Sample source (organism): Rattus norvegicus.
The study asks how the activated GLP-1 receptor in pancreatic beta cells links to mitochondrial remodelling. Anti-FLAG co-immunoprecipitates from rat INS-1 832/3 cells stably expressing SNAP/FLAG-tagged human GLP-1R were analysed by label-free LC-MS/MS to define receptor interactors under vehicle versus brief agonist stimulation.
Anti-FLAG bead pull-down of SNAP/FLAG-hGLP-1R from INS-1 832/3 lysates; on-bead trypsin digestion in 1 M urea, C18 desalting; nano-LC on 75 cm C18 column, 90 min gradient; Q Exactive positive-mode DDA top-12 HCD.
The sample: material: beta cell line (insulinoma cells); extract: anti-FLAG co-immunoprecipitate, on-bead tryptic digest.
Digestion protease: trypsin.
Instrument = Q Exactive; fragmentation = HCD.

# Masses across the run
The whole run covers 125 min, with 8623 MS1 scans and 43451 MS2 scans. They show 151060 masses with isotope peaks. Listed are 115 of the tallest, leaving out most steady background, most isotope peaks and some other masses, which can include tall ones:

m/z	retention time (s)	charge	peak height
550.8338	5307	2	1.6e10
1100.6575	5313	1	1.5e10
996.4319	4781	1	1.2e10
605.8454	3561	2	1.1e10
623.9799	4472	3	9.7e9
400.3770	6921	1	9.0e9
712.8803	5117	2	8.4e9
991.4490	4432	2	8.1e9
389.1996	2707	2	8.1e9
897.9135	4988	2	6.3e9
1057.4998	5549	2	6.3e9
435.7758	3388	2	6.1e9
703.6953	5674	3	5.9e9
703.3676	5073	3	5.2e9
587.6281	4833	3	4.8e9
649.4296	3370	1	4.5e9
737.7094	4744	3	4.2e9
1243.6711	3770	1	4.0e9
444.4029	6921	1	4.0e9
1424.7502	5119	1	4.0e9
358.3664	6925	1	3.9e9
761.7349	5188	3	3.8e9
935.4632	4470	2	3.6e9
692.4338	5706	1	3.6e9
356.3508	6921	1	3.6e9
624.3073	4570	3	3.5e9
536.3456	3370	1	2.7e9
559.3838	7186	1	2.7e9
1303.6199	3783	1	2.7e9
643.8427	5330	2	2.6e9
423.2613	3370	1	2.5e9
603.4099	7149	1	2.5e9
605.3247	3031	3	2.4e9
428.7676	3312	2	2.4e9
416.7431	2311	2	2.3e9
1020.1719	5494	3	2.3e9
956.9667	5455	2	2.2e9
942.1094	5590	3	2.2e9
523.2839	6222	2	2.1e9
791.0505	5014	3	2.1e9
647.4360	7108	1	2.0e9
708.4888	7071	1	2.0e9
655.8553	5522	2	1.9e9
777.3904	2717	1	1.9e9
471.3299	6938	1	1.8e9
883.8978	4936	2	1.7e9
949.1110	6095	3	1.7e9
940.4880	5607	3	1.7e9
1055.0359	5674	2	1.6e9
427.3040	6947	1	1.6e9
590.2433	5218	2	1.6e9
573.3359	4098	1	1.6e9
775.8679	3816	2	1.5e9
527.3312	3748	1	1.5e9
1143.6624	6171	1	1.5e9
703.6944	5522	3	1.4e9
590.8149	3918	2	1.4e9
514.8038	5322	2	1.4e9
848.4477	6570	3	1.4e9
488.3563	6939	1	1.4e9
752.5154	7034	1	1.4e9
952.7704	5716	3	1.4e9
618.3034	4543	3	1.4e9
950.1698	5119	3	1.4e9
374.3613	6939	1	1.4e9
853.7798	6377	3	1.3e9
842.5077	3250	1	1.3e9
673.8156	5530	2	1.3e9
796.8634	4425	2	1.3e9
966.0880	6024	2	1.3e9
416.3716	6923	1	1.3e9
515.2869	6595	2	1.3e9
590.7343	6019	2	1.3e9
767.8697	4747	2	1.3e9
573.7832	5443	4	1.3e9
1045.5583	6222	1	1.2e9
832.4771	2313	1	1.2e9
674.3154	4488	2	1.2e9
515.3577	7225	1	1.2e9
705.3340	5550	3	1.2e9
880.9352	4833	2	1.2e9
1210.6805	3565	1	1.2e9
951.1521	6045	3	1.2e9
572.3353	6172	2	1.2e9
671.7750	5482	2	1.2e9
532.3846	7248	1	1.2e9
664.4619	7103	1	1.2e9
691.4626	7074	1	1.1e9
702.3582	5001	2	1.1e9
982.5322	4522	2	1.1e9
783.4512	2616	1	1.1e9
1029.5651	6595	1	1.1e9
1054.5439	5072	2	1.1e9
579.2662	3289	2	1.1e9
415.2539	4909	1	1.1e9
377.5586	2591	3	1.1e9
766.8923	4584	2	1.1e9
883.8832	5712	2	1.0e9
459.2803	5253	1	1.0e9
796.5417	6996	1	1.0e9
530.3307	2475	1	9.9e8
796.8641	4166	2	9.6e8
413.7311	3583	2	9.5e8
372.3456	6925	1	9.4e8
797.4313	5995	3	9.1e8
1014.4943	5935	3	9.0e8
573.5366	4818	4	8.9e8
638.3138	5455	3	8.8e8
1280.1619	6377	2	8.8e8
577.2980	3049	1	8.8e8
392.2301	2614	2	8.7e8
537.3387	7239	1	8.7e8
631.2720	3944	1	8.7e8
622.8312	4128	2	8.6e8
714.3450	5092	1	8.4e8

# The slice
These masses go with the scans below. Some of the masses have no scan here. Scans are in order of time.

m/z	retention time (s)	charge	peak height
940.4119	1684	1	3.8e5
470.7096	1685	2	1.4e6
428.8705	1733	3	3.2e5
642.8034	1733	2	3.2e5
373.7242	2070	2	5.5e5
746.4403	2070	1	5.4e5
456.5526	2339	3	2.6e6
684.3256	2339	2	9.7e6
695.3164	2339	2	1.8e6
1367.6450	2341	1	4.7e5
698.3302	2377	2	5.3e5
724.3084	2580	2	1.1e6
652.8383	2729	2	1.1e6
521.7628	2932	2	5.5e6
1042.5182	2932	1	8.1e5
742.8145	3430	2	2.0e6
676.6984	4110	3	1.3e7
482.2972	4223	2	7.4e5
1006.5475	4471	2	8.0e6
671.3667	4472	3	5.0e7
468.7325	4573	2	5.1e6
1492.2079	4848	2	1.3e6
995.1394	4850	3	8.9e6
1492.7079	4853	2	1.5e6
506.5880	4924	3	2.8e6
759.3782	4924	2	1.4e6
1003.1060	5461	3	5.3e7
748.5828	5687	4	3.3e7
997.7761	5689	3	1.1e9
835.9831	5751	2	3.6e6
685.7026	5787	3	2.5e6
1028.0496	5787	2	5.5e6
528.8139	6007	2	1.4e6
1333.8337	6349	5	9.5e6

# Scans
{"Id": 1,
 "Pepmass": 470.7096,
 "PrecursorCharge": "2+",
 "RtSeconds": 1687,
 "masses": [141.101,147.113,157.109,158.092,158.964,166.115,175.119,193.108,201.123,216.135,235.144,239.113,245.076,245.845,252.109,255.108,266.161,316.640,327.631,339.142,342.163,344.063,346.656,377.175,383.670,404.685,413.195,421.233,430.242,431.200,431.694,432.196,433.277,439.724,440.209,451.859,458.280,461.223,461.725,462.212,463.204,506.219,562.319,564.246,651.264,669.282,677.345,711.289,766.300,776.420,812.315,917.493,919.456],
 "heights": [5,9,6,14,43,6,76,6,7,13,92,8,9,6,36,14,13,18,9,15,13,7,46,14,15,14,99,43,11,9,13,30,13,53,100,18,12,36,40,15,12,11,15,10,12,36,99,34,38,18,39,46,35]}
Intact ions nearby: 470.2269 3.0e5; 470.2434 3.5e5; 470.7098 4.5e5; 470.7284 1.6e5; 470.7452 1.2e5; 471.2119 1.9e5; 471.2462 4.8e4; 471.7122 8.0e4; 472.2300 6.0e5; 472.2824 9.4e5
Possible peptides:
1. DRYESDR	firm, 99%
Annotation: y1-H2O at 157.109; y1-NH3 at 158.092; y1 at 175.119; b2-NH3 at 255.108; y3 at 377.175; y6-NH3++ at 404.685; y6++ at 413.195; y4 at 506.219; b4 at 564.246; b5 at 651.264; y5 at 669.282; b6 at 766.300

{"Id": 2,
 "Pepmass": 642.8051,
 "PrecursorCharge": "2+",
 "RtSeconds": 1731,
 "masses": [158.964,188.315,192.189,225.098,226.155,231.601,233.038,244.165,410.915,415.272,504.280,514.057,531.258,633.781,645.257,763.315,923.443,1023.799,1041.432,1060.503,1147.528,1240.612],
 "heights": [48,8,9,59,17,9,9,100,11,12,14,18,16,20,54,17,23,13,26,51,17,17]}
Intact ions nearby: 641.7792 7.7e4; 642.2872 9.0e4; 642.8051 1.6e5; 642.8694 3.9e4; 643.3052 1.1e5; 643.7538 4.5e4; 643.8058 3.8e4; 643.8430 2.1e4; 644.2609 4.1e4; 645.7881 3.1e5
Possible peptides:
1. HSHSGSTSPYPK	good, 90%
Annotation: b2 at 225.098; y2-H2O at 226.155; y2 at 244.165; y4 at 504.280; b8-H2O at 763.315; y9 at 923.443; b10 at 1041.432; y10 at 1060.503; y11 at 1147.528

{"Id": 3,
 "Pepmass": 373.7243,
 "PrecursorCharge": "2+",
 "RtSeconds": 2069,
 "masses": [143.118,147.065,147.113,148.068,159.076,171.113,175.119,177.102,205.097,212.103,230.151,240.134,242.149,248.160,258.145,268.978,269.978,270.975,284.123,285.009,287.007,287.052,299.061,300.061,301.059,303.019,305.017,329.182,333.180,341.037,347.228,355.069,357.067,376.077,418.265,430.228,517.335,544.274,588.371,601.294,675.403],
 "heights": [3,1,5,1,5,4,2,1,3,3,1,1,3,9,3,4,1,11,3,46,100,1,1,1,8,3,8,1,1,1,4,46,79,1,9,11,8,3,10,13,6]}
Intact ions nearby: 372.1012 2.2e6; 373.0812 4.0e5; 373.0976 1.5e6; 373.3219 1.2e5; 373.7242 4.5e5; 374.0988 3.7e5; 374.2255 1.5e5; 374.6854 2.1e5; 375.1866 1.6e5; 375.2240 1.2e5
Possible peptides:
1. ASAVAVTK	good, 90%
Annotation: y1 at 147.113; b2 at 159.076; b3-H2O at 212.103; y2-H2O at 230.151; y2 at 248.160; b4 at 329.182; y3 at 347.228; y4 at 418.265; y5 at 517.335; y6 at 588.371; y7 at 675.403

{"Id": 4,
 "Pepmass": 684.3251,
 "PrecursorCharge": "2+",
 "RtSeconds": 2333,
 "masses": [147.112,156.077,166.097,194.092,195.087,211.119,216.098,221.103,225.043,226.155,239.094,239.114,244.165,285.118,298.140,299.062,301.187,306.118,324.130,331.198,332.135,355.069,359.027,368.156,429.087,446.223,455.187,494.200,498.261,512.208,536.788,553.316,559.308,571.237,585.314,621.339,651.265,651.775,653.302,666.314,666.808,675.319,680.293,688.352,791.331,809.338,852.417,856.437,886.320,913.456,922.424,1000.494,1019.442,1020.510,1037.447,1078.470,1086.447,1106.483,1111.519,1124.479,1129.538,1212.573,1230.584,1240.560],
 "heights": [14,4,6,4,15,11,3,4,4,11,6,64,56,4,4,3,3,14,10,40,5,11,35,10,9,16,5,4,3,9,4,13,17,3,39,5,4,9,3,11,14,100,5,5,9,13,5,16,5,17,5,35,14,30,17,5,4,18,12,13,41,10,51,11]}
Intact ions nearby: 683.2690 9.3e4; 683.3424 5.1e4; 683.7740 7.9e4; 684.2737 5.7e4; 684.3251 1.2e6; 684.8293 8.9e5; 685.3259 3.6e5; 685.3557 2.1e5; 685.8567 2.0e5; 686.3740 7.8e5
Possible peptides:
1. HTESGPAELDSPK	firm, 99%
Annotation: y1 at 147.112; a2 at 211.119; b2-H2O at 221.103; y2-H2O at 226.155; b2 at 239.114; y2 at 244.165; int PAE at 298.140; y3 at 331.198; b3 at 368.156; y4 at 446.223; b4 at 455.187; b5-H2O at 494.200; b5 at 512.208; y5 at 559.308; precursor-H2O++ at 675.319; b7 at 680.293; y6 at 688.352; b8-H2O at 791.331; b8 at 809.338; y8 at 856.437; y9 at 913.456; b9 at 922.424; y10 at 1000.494; b10-H2O at 1019.442; b10 at 1037.447; b11-H2O at 1106.483; y11-H2O at 1111.519; b11 at 1124.479; y11 at 1129.538; y12-H2O at 1212.573; y12 at 1230.584

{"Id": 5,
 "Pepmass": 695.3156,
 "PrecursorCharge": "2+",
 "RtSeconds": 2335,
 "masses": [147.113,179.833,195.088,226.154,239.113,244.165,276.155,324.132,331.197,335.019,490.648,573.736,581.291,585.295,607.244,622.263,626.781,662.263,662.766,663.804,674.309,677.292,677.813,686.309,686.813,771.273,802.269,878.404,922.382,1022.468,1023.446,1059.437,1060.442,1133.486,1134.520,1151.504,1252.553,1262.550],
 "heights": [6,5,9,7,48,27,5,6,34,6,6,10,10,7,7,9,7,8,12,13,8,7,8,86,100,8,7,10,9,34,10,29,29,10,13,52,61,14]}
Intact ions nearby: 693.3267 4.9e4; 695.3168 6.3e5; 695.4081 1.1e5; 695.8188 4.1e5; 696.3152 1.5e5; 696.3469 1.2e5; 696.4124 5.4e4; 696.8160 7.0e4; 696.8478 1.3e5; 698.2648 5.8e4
Relative to scan 4, this peptide measures about 21.98 Da heavier. Recurring here: scan 4's b2, y1, y2 and y3. Shifted by that mass: scan 4's b10 to 1059.437, y5 to 581.291, y10 to 1022.468, y11 to 1151.504, y12 to 1252.553.
Possible peptides:
1. HTESGPAELDSPK with a sodium ion in place of a proton (+21.982 Da); the site is not settled	good, 90%
Annotation: y1 at 147.113; y2-H2O at 226.154; b2 at 239.113; y2 at 244.165; y3 at 331.197; b11++ at 573.736; y5 at 581.291; b12++ at 622.263; y12++ at 626.781; precursor-H2O++ at 686.309; precursor-H2O++ isotope at 686.813; y10 at 1022.468; b10 at 1059.437; b10 isotope at 1060.442; y11 at 1151.504; y12 at 1252.553

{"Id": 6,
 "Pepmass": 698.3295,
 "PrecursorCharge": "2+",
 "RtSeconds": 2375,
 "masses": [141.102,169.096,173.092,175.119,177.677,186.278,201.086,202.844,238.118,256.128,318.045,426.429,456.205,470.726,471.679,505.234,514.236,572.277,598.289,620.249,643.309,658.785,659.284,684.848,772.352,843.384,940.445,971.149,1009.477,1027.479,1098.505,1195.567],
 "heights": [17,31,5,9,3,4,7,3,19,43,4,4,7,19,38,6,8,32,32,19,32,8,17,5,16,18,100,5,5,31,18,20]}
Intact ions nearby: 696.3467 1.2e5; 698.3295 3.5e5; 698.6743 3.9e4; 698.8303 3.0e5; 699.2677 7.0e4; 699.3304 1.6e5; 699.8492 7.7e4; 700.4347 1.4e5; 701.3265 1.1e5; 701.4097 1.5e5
Possible peptides:
1. AEPASPAEAPQGDR	firm, 99%
Annotation: int PA-CO at 141.102; int PA at 169.096; a2 at 173.092; y1 at 175.119; b2 at 201.086; int PAS-H2O at 238.118; int PAS at 256.128; b5 at 456.205; y9++ at 470.726; y10-H2O++ at 505.234; y10++ at 514.236; y5 at 572.277; y12++ at 598.289; y6 at 643.309; y7 at 772.352; y8 at 843.384; y9 at 940.445; y10-H2O at 1009.477; y10 at 1027.479; y11 at 1098.505; y12 at 1195.567

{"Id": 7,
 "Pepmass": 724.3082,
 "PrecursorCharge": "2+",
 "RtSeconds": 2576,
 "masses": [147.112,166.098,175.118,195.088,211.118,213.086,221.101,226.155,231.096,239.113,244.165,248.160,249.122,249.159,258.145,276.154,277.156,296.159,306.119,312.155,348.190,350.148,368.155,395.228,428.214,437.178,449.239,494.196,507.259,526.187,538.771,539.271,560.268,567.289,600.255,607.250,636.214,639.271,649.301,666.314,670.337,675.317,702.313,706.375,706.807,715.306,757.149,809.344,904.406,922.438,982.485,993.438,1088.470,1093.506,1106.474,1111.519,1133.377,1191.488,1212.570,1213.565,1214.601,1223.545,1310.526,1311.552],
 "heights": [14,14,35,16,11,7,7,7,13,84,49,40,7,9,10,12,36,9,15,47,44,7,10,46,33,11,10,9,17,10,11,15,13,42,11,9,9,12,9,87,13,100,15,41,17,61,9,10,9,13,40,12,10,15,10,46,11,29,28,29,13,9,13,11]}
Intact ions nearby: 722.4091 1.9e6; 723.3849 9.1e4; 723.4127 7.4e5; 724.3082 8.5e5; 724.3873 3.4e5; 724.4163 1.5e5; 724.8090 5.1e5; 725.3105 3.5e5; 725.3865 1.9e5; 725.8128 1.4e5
Relative to scan 4, this peptide measures about 79.97 Da heavier. Shared peaks include that scan's b2, b3, b8, b9, y1 and y2. Shifted by that mass: that scan's y4 to 526.187, y5 to 639.271, y9 to 993.438, y12 to 1310.526.
Possible peptides:
1. HTESGPAELDS[+79.9663]PK	good, 90%
Annotation: y1 at 147.112; a2 at 211.118; int TE-H2O at 213.086; b2-H2O at 221.101; y2-H2O at 226.155; int TE at 231.096; b2 at 239.113; y2 at 244.165; b3-H2O at 350.148; b3 at 368.155; y4-H3PO4 at 428.214; b4-H2O at 437.178; b5-H2O at 494.196; y4 at 526.187; y5 at 639.271; y6-H3PO4 at 670.337; precursor-H3PO4++ at 675.317; precursor-H2O++ at 715.306; b8 at 809.344; b9-H2O at 904.406; b9 at 922.438; y10-H3PO4 at 982.485; y9 at 993.438; b11-H3PO4 at 1106.474; y11-H3PO4 at 1111.519; y11-H2O at 1191.488; y12-H3PO4 at 1212.570; y12-H3PO4 isotope at 1213.565; y12 at 1310.526

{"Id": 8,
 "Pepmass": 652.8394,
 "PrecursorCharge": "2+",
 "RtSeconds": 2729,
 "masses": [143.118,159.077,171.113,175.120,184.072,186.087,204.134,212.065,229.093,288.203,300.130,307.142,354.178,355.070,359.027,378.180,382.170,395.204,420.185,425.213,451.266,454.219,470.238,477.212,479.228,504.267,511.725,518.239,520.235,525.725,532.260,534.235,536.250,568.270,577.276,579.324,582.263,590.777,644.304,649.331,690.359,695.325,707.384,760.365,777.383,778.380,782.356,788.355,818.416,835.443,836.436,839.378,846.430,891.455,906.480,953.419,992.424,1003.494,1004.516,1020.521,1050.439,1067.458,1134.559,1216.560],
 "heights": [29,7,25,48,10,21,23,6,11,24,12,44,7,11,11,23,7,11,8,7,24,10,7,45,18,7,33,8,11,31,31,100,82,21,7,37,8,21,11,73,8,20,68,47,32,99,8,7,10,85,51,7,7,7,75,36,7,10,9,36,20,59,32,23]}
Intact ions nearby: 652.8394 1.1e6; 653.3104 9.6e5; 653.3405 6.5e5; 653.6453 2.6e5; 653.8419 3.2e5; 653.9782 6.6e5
Possible peptides:
1. VANNAQQQYLR	firm, 99%
Annotation: a2 at 143.118; b2 at 171.113; y1 at 175.120; y2 at 288.203; int ANN at 300.130; b4-NH3 at 382.170; int QQY at 420.185; y3 at 451.266; b5 at 470.238; y4 at 579.324; y5-NH3 at 690.359; y5 at 707.384; y6-NH3 at 818.416; y6 at 835.443; y7 at 906.480; y8-NH3 at 1003.494; y8 at 1020.521; y9 at 1134.559
Further peaks fit a co-eluting peptide: TGVHHYSGNNIELGTACGK (3+), giving b2 at 159.077; y2 at 204.134; y3 at 307.142; y4 at 378.180; b4 at 395.204; y5 at 479.228; b5 at 532.260; y6 at 536.250; y7 at 649.331; b6 at 695.325; y8 at 778.380; b7 at 782.356; b8 at 839.378; y9 at 891.455; b9 at 953.419; b10 at 1067.458

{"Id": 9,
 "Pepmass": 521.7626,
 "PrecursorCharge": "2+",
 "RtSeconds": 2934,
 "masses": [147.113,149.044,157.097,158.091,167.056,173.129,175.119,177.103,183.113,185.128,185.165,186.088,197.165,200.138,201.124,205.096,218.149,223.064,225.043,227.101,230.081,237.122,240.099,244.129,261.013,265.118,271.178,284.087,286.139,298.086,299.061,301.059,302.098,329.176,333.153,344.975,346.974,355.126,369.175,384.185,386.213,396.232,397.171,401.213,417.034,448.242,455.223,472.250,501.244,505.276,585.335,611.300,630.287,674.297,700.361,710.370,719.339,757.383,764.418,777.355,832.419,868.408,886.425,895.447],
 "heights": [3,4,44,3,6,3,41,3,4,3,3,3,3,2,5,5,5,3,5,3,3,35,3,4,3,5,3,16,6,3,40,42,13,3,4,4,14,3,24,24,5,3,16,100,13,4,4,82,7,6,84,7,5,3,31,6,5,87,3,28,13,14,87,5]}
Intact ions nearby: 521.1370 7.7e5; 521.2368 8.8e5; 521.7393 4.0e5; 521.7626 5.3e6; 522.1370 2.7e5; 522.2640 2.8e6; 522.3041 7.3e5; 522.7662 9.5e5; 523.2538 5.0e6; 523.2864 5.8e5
Possible peptides:
1. GVEGDLAPER	firm, 99%
Annotation: b2 at 157.097; y1-NH3 at 158.091; y1 at 175.119; int LA at 185.128; int PE at 227.101; int EGD-H2O at 284.087; b3 at 286.139; int EGD at 302.098; y3-NH3 at 384.185; y3 at 401.213; y4-NH3 at 455.223; y4 at 472.250; y5 at 585.335; y6 at 700.361; y7 at 757.383; b9 at 868.408; y8 at 886.425

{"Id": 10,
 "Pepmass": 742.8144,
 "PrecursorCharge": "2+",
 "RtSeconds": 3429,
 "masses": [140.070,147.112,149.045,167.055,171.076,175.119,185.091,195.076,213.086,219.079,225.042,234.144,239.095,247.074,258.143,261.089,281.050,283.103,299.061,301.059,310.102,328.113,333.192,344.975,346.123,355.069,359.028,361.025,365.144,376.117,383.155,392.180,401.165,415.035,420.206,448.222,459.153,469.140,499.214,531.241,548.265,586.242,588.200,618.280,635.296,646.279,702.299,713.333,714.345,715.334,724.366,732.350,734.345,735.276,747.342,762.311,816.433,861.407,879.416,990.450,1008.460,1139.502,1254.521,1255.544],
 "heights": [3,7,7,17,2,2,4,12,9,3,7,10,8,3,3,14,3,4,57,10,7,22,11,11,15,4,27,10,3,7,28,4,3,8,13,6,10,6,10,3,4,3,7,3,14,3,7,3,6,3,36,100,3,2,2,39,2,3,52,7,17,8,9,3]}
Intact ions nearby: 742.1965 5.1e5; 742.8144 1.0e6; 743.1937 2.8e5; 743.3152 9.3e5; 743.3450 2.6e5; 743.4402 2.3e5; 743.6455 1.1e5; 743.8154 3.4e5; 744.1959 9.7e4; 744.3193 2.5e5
Possible peptides:
1. ETDMEFPSQGESK	firm, 99%
Annotation: y1 at 147.112; int PS at 185.091; b2-H2O at 213.086; int DM-CO at 219.079; y2 at 234.144; int DM at 247.074; int ME at 261.089; b3-H2O at 328.113; b3 at 346.123; int DME at 376.117; y4 at 420.206; b4-H2O at 459.153; int PSQGE at 499.214; y5-NH3 at 531.241; y5 at 548.265; int PSQGES at 586.242; b5-H2O at 588.200; y6 at 635.296; y7-H2O at 714.345; y7 at 732.350; y8-H2O at 861.407; y8 at 879.416; y9-H2O at 990.450; y9 at 1008.460; y10 at 1139.502; y11 at 1254.521

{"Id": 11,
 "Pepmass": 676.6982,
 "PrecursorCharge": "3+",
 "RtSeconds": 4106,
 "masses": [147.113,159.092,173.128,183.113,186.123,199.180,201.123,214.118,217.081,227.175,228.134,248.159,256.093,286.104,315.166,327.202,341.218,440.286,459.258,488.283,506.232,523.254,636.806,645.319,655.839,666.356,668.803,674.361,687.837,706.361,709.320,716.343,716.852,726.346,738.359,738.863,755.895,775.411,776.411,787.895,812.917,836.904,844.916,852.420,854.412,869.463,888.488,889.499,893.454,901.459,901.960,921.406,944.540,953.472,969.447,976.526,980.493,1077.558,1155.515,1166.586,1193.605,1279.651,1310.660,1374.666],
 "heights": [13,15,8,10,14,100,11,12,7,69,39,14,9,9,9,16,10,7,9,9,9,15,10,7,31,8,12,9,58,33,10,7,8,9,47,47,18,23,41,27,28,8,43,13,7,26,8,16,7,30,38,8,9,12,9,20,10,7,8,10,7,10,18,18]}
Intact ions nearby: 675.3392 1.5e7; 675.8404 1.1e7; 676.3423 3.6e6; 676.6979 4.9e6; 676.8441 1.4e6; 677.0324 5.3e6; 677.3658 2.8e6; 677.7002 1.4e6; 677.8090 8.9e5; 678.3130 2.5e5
Possible peptides:
1. LLLNVTPTVRPDADQM[+15.9949]TK	firm, 99%
Annotation: y1 at 147.113; a2 at 199.180; b2 at 227.175; y2 at 248.159; int NVT at 315.166; int LNV at 327.202; int LLN at 341.218; int LLNV at 440.286; y4-CH4SO at 459.258; y4-NH3 at 506.232; y4 at 523.254; y6-CH4SO at 645.319; y12-CH4SO++ at 655.839; int PTVRPD at 666.356; y12++ at 687.837; y13-CH4SO++ at 706.361; y6 at 709.320; y13++ at 738.359; y13++ isotope at 738.863; y14-CH4SO++ at 755.895; y14++ at 787.895; y15-CH4SO++ at 812.917; y15++ at 844.916; y16-CH4SO++ at 869.463; y16++ at 901.459; y16++ isotope at 901.960; y8 at 921.406; y12-CH4SO at 1310.660; y12 at 1374.666

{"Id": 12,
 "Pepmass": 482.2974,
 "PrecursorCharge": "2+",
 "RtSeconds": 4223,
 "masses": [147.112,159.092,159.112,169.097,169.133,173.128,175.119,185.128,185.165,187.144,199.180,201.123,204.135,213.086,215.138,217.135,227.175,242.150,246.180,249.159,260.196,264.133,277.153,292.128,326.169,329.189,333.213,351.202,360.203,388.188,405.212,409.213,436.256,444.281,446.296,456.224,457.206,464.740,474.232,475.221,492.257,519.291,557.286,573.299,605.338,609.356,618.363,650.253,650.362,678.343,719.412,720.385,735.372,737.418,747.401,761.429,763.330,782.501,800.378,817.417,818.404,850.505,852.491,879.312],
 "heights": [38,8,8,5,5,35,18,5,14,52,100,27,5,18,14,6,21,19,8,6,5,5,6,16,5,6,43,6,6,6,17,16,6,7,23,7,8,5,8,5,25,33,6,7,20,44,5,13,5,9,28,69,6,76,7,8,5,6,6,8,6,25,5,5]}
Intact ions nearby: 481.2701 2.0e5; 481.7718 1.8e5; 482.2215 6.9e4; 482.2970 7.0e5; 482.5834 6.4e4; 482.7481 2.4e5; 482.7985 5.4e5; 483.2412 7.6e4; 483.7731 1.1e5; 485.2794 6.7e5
Possible peptides:
1. LLQYLSVK	firm, 99%
Annotation: y1 at 147.112; int LS-CO at 173.128; a2 at 199.180; int LS at 201.123; y4-NH3++ at 215.138; b2 at 227.175; int LQ at 242.150; y2 at 246.180; int YL-CO at 249.159; int QY-CO at 264.133; int YL at 277.153; int QY at 292.128; y3 at 333.213; y6-H2O++ at 360.203; int LQY at 405.212; y4 at 446.296; y5 at 609.356; y6-H2O at 719.412; y6-NH3 at 720.385; y6 at 737.418; y7 at 850.505

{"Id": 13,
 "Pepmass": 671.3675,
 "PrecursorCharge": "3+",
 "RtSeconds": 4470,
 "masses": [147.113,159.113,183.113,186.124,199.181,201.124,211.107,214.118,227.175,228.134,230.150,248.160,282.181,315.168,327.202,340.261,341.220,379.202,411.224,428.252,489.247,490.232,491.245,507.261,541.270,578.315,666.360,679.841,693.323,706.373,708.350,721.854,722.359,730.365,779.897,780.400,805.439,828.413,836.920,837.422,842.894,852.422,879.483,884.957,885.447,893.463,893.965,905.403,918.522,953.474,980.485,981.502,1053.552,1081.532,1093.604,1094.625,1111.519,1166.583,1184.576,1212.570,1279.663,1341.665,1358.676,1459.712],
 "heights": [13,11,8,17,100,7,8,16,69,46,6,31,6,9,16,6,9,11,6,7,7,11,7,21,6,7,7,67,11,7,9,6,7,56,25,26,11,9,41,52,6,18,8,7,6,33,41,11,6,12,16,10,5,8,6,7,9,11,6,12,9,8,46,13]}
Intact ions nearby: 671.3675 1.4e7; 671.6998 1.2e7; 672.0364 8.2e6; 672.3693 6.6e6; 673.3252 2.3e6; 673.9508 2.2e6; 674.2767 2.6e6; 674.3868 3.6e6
Against scan 11, the neutral mass is about 15.99 Da lighter. Recurring here: scan 11's b2, y1 and y2. Moved by the same mass, divided by the ion's charge: that scan's y4 to 507.261, y6 to 693.323, y8 to 905.403, y12 to 1358.676, y12++ to 679.841.
Possible peptides:
1. LLLNVTPTVRPDADQMTK	firm, 99%
Annotation: y1 at 147.113; int VT-H2O at 183.113; int NV-CO at 186.124; a2 at 199.181; int VT at 201.124; int NV at 214.118; b2 at 227.175; int LN at 228.134; y2-H2O at 230.150; y2 at 248.160; int NVT at 315.168; int LNV at 327.202; b3 at 340.261; int LLN at 341.220; y3 at 379.202; int LNVT at 428.252; y4-H2O at 489.247; y4-NH3 at 490.232; y4 at 507.261; int PTVRPD at 666.360; y12++ at 679.841; y6 at 693.323; y13-NH3++ at 721.854; y13-NH3++ isotope at 722.359; y13++ at 730.365; y14++ at 779.897; y14++ isotope at 780.400; y15-NH3++ at 828.413; y15++ at 836.920; y15++ isotope at 837.422; y16-NH3++ at 884.957; y16++ at 893.463; y16++ isotope at 893.965; y8 at 905.403; y12 at 1358.676; y13 at 1459.712
Further peaks fit a co-eluting peptide: KKPAGPSVSELIVQAVSSSK (3+), giving y6 at 578.315; y7 at 706.373; y8 at 805.439; y9 at 918.522; b11 at 1094.625

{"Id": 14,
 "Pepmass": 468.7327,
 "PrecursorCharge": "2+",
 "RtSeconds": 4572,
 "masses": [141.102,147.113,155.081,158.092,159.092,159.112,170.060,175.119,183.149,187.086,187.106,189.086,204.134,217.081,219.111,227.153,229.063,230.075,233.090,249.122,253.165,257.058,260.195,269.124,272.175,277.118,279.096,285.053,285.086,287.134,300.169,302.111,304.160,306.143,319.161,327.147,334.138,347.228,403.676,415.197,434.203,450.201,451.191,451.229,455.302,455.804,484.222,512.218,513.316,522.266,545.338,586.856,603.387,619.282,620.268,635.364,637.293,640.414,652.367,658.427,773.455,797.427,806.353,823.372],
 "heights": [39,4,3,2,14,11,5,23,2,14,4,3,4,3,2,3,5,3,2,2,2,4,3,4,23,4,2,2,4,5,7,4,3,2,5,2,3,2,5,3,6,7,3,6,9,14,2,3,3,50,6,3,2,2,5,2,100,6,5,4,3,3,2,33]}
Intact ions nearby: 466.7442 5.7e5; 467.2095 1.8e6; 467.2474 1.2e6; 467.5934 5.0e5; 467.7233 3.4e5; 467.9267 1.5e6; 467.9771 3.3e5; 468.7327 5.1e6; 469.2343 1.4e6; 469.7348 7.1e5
Possible peptides:
1. LWDAFER	firm, 99%
Annotation: y1-NH3 at 158.092; W immonium at 159.092; y1 at 175.119; int AF at 219.111; int FE-CO at 249.122; a2 at 272.175; int FE at 277.118; y2-NH3 at 287.134; b2 at 300.169; int WD at 302.111; y2 at 304.160; int DAF at 334.138; y6-NH3++ at 403.676; b3 at 415.197; y3-NH3 at 434.203; y3 at 451.229; y4 at 522.266; y5-H2O at 619.282; y5-NH3 at 620.268; y5 at 637.293; y6 at 823.372

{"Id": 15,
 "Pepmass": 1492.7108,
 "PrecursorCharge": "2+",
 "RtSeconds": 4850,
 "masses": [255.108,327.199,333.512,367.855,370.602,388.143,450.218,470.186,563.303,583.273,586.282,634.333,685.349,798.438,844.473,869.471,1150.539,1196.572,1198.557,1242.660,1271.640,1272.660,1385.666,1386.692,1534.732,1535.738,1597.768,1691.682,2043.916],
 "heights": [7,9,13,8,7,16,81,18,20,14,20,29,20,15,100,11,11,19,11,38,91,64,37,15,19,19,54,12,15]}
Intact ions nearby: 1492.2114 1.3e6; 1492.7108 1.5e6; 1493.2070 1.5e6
Possible peptides:
1. VVQGSDVLAADSDEPDNPGGSEPLAISSEK picked at isotope +1	good, 90%
Annotation: b3 at 327.199; int QGSD at 388.143; y4 at 450.218; y5 at 563.303; b6 at 586.282; y6 at 634.333; b7 at 685.349; b8 at 798.438; y8 at 844.473; b9 at 869.471; y13 at 1271.640; y14 at 1385.666; y16 at 1597.768; y20 at 2043.916

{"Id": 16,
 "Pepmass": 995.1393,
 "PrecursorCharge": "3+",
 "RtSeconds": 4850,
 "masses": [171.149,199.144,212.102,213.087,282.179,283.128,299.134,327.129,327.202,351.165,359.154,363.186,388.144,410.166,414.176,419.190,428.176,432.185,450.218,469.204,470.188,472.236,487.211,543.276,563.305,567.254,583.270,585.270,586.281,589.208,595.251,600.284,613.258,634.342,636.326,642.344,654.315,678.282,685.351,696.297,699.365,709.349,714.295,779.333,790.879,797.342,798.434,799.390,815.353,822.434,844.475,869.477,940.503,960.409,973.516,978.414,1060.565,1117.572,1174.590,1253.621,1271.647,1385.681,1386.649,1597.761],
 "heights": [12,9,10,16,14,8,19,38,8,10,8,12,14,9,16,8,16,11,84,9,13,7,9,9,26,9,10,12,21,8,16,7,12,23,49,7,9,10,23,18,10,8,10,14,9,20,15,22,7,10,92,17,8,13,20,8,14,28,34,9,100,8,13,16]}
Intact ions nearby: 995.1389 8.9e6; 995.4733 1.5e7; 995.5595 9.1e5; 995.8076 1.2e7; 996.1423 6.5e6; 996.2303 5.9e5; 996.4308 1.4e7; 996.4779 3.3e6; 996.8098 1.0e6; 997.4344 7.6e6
Possible peptides:
1. VVQGSDVLAADSDEPDNPGGSEPLAISSEK	firm, 99%
Annotation: a2 at 171.149; b2 at 199.144; int NP at 212.102; int PD at 213.087; int PLA at 282.179; int PGGS at 299.134; int PDN at 327.129; b3 at 327.202; int GSDV at 359.154; y3 at 363.186; int QGSD at 388.144; int PGGSE at 428.176; y4 at 450.218; y5 at 563.305; b6 at 586.281; y6 at 634.342; y13++ at 636.326; b7 at 685.351; y16-NH3++ at 790.879; b8 at 798.434; y16++ at 799.390; y8 at 844.475; b9 at 869.477; b10 at 940.503; y9 at 973.516; y11 at 1117.572; y12 at 1174.590; y13-H2O at 1253.621; y13 at 1271.647; y14 at 1385.681; b14 at 1386.649; y16 at 1597.761

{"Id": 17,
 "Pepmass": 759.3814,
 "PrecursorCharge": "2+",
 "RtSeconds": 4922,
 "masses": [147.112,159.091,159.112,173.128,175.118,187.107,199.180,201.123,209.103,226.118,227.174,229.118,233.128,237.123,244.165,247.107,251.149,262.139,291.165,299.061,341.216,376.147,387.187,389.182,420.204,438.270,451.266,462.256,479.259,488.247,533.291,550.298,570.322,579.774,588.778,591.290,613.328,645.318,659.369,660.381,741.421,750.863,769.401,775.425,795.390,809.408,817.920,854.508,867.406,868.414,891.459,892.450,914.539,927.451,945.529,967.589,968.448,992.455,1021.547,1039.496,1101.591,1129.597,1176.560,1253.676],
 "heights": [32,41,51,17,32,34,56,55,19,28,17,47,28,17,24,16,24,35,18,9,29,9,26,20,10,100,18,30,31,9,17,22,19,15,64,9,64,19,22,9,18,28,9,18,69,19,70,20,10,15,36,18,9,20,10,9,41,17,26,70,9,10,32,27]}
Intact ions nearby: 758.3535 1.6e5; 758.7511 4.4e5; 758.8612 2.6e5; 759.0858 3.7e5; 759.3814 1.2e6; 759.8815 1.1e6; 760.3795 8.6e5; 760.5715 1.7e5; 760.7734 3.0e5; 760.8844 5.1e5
Possible peptides:
1. DILHATFEESLDK	firm, 99%
Annotation: y1 at 147.112; a2 at 201.123; b2 at 229.118; y2 at 262.139; a4 at 451.266; y4 at 462.256; b4 at 479.259; b5 at 550.298; y10-H2O++ at 579.774; y10++ at 588.778; y5 at 591.290; y11++ at 645.318; precursor-NH3++ at 750.863; y7 at 867.406; b8 at 927.451; y8 at 968.448; y9 at 1039.496; y10 at 1176.560

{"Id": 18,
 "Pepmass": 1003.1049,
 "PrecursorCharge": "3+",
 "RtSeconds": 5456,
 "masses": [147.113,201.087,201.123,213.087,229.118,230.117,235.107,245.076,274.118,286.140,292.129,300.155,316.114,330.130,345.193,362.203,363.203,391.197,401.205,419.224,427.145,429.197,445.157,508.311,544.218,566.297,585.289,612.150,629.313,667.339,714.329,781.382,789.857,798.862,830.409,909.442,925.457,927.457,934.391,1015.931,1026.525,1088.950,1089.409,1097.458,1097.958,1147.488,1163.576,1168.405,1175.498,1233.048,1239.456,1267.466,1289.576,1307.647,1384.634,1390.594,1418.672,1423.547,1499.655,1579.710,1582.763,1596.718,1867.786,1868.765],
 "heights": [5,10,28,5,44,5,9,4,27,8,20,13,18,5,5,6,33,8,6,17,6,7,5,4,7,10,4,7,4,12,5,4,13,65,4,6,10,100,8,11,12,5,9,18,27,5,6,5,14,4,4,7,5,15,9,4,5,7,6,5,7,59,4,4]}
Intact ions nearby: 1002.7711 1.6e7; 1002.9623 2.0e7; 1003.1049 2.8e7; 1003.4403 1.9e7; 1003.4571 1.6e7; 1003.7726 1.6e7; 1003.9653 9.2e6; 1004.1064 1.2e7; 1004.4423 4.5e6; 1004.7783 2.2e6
Possible peptides:
1. VEAEDVGVYYCM[+15.9949]QQREYPYTFGGGTK picked at isotope +1	tentative, 55%
2. VEAEDVGVYYCM[+15.9949]Q[+0.9840]QREYPYTFGGGTK	speculative, 15%
3. VEAEDVGVYYCM[+15.9949]QQ[+0.9840]REYPYTFGGGTK	speculative, 15%
A deamidated peptide is hard to tell from a heavier isotope of the unmodified one.
Annotation (first sequence): y1 at 147.113; a2 at 201.123; b2 at 229.118; b3 at 300.155; int AED at 316.114; int EAE at 330.130; y4 at 362.203; a4 at 401.205; y5 at 419.224; b4 at 429.197; int EAED at 445.157; b5 at 544.218; y6 at 566.297; y7 at 667.339; y8 at 830.409; y9-H2O at 909.442; y9 at 927.457; y22++ at 1289.576

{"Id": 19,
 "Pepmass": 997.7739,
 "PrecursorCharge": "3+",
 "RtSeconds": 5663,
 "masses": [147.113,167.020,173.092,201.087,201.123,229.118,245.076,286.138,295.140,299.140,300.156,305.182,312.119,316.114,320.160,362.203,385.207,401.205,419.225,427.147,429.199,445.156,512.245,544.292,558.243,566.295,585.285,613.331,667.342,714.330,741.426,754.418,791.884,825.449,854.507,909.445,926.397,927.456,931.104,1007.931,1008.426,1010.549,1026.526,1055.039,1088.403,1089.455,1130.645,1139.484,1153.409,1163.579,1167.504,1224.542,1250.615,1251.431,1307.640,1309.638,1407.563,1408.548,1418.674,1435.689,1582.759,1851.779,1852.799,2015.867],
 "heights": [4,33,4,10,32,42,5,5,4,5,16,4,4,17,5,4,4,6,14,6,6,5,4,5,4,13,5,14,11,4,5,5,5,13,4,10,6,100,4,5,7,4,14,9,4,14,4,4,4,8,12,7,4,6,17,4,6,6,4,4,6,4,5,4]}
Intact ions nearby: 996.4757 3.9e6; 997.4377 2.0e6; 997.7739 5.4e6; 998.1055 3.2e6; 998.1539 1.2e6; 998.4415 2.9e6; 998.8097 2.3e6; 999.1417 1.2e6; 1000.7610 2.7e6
Possible peptides:
1. VEAEDVGVYYCMQ[+0.9840]QREYPYTFGGGTK	tentative, 45%
2. VEAEDVGVYYCMQQ[+0.9840]REYPYTFGGGTK	tentative, 40%
Annotation (first sequence): y1 at 147.113; y4-NH3++ at 173.092; int EA at 201.087; a2 at 201.123; b2 at 229.118; int ED at 245.076; b3 at 300.156; y3 at 305.182; int AED at 316.114; int GVY at 320.160; y4 at 362.203; a4 at 401.205; y5 at 419.225; b4 at 429.199; int EAED at 445.156; y6 at 566.295; y7 at 667.342; y9-H2O at 909.445; y9 at 927.456; y21++ at 1224.542

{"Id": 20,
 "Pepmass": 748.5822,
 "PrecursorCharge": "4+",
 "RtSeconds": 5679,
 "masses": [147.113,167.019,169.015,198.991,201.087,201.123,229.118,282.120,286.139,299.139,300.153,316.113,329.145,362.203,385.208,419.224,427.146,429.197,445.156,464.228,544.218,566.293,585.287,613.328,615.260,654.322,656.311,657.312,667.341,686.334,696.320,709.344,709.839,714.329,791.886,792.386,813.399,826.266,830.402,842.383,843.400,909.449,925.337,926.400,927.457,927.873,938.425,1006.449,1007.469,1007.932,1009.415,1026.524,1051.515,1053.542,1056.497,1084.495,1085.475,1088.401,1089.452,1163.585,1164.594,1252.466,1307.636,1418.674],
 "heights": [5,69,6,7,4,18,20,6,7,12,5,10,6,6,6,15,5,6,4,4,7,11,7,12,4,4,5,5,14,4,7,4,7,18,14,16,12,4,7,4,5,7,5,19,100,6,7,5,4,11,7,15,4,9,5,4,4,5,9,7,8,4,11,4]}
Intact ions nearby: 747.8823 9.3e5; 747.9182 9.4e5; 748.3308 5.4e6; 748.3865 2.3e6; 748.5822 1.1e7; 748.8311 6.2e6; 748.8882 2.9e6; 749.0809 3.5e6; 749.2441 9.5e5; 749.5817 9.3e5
Possible peptides:
1. VEAEDVGVYYCMQQ[+0.9840]REYPYTFGGGTK	tentative, 40%
2. VEAEDVGVYYCMQ[+0.9840]QREYPYTFGGGTK	speculative, 35%
3. VEAEDVGVYYCMQQREYPYTFGGGTK picked at isotope +1	speculative, 15%
A deamidated peptide is hard to tell from a heavier isotope of the unmodified one.
Annotation (first sequence): y1 at 147.113; a2 at 201.123; b2 at 229.118; b3 at 300.153; int AED at 316.113; y4 at 362.203; y5 at 419.224; b4 at 429.197; int EAED at 445.156; y9++ at 464.228; y6 at 566.293; y7 at 667.341; y8 at 830.402; y9-H2O at 909.449; y9 at 927.457

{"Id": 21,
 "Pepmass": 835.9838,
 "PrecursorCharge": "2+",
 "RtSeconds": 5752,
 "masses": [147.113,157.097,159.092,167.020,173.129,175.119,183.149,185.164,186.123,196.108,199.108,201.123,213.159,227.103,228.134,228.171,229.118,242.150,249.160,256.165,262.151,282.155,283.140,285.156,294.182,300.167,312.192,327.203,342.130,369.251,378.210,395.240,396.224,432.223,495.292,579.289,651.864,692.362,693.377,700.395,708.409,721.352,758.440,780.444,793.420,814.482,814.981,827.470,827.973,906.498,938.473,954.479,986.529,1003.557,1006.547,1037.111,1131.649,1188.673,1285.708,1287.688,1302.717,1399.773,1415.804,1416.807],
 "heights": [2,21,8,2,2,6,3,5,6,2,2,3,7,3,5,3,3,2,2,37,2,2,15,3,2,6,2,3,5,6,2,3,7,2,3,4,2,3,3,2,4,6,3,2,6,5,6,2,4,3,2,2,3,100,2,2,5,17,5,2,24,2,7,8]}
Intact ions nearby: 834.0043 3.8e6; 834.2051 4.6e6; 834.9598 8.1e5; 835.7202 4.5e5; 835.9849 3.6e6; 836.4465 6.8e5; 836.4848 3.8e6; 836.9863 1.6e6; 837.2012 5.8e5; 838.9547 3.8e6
Possible peptides:
1. [+43.0058]-LVINGKPITIFQER	good, 90%
Annotation: b1 at 157.097; y1 at 175.119; int VI-CO at 185.164; int GK at 186.123; int VI at 213.159; int IN at 228.134; a2 at 228.171; b2 at 256.165; int ING at 285.156; int PIT-H2O at 294.182; int NGK at 300.167; int PIT at 312.192; int VIN at 327.203; b3 at 369.251; y3 at 432.223; y4 at 579.289; y11++ at 651.864; y12++ at 708.409; y6 at 793.420; precursor-NH3++ at 827.470; precursor-NH3++ isotope at 827.973; y7 at 906.498; y8-NH3 at 986.529; y8 at 1003.557; y9 at 1131.649; y10 at 1188.673; y11 at 1302.717; y12 at 1415.804; y12 isotope at 1416.807

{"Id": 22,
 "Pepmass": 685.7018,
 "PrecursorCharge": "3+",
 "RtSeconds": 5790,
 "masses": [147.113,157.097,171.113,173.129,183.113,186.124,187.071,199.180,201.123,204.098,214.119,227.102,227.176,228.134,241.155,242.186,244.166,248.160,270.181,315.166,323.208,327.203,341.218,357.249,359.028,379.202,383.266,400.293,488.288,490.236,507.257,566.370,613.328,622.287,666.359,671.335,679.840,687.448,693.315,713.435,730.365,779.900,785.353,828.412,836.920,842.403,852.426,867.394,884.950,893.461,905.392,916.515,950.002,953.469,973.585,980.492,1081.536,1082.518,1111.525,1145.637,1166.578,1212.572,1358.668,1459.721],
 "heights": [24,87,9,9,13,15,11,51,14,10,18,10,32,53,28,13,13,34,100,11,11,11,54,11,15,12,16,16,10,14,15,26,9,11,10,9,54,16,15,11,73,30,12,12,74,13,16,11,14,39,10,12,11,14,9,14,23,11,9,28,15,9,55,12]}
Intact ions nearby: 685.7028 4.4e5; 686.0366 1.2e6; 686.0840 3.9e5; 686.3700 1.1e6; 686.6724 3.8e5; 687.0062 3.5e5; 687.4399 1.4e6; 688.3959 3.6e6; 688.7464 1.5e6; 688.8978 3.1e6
Against scan 13, this peptide measures about 43.00 Da heavier. Recurring here: that scan's y4, y12, y12++, y13, y13++, y14++, y15++ and y16++. Shifted by that mass: scan 13's b2 to 270.181, b3 to 383.266.
Possible peptides:
1. [+43.0058]-LLLNVTPTVRPDADQMTK	good, 85%
Annotation: y1 at 147.113; b1 at 157.097; int VT-CO at 173.129; int VT-H2O at 183.113; int NV-CO at 186.124; int DA at 187.071; int LL-CO at 199.180; int VT at 201.123; int NV at 214.119; int LL at 227.176; int LN at 228.134; a2 at 242.186; y2 at 248.160; b2 at 270.181; int NVT at 315.166; int LNV at 327.203; int LLN at 341.218; y3 at 379.202; b3 at 383.266; y4-NH3 at 490.236; y4 at 507.257; y5 at 622.287; int PTVRPD at 666.359; y12++ at 679.840; y13++ at 730.365; y14++ at 779.900; y15-NH3++ at 828.412; y15++ at 836.920; y16-NH3++ at 884.950; y16++ at 893.461; y17++ at 950.002; y12 at 1358.668; y13 at 1459.721

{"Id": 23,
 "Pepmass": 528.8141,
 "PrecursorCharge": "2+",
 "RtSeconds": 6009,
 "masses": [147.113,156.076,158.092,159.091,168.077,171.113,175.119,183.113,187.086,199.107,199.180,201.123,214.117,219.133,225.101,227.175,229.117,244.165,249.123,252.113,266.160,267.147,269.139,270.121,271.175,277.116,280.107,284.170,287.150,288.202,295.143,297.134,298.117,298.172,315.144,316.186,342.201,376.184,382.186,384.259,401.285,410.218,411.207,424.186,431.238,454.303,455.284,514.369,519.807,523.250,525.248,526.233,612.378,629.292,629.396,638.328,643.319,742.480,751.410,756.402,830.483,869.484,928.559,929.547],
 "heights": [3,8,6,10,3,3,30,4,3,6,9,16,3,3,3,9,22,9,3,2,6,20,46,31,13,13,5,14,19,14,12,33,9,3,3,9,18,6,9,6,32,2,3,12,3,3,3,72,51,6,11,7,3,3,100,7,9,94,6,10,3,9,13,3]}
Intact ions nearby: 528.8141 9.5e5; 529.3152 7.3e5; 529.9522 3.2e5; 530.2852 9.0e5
Possible peptides:
1. QWIDLLLR	firm, 99%
Annotation: y1-NH3 at 158.092; W immonium at 159.091; y1 at 175.119; int LL-CO at 199.180; int ID-CO at 201.123; int LL at 227.175; int ID at 229.117; y2-NH3 at 271.175; a2 at 287.150; y2 at 288.202; b2-H2O at 297.134; b2-NH3 at 298.117; b2 at 315.144; int IDL at 342.201; y3-NH3 at 384.259; y3 at 401.285; b3-H2O at 410.218; int IDLL at 455.284; y4 at 514.369; precursor-H2O++ at 519.807; b4-H2O at 525.248; b4-NH3 at 526.233; y5 at 629.396; b5-H2O at 638.328; y6 at 742.480; b6-H2O at 751.410; y7 at 928.559

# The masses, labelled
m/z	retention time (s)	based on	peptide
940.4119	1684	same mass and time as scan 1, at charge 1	DRYESDR
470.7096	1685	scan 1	DRYESDR
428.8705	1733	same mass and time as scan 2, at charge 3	HSHSGSTSPYPK
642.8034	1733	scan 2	HSHSGSTSPYPK
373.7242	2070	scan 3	ASAVAVTK
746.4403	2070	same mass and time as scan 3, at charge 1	ASAVAVTK
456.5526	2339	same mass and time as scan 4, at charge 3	HTESGPAELDSPK
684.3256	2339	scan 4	HTESGPAELDSPK
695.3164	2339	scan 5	HTESGPAELDSPK with a sodium ion in place of a proton (+21.982 Da) (unlocalised)
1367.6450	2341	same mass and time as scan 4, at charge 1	HTESGPAELDSPK
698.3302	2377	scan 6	AEPASPAEAPQGDR
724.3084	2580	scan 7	HTESGPAELDS[+79.9663]PK
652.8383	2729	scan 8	VANNAQQQYLR
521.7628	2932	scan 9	GVEGDLAPER
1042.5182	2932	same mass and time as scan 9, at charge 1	GVEGDLAPER
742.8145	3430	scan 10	ETDMEFPSQGESK
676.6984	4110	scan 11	LLLNVTPTVRPDADQM[+15.9949]TK
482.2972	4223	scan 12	LLQYLSVK
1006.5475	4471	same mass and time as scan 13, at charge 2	LLLNVTPTVRPDADQMTK
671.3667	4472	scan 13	LLLNVTPTVRPDADQMTK
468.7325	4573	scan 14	LWDAFER
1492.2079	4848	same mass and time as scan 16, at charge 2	VVQGSDVLAADSDEPDNPGGSEPLAISSEK
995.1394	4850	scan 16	VVQGSDVLAADSDEPDNPGGSEPLAISSEK
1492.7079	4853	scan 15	VVQGSDVLAADSDEPDNPGGSEPLAISSEK picked at isotope +1
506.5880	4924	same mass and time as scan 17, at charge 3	DILHATFEESLDK
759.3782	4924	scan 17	DILHATFEESLDK
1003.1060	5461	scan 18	VEAEDVGVYYCM[+15.9949]QQREYPYTFGGGTK picked at isotope +1 (uncertain)
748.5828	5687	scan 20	VEAEDVGVYYCMQQ[+0.9840]REYPYTFGGGTK (uncertain)
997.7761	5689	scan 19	VEAEDVGVYYCMQ[+0.9840]QREYPYTFGGGTK (uncertain)
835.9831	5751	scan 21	[+43.0058]-LVINGKPITIFQER
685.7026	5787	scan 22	[+43.0058]-LLLNVTPTVRPDADQMTK
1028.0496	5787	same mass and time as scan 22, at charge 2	[+43.0058]-LLLNVTPTVRPDADQMTK
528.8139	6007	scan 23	QWIDLLLR
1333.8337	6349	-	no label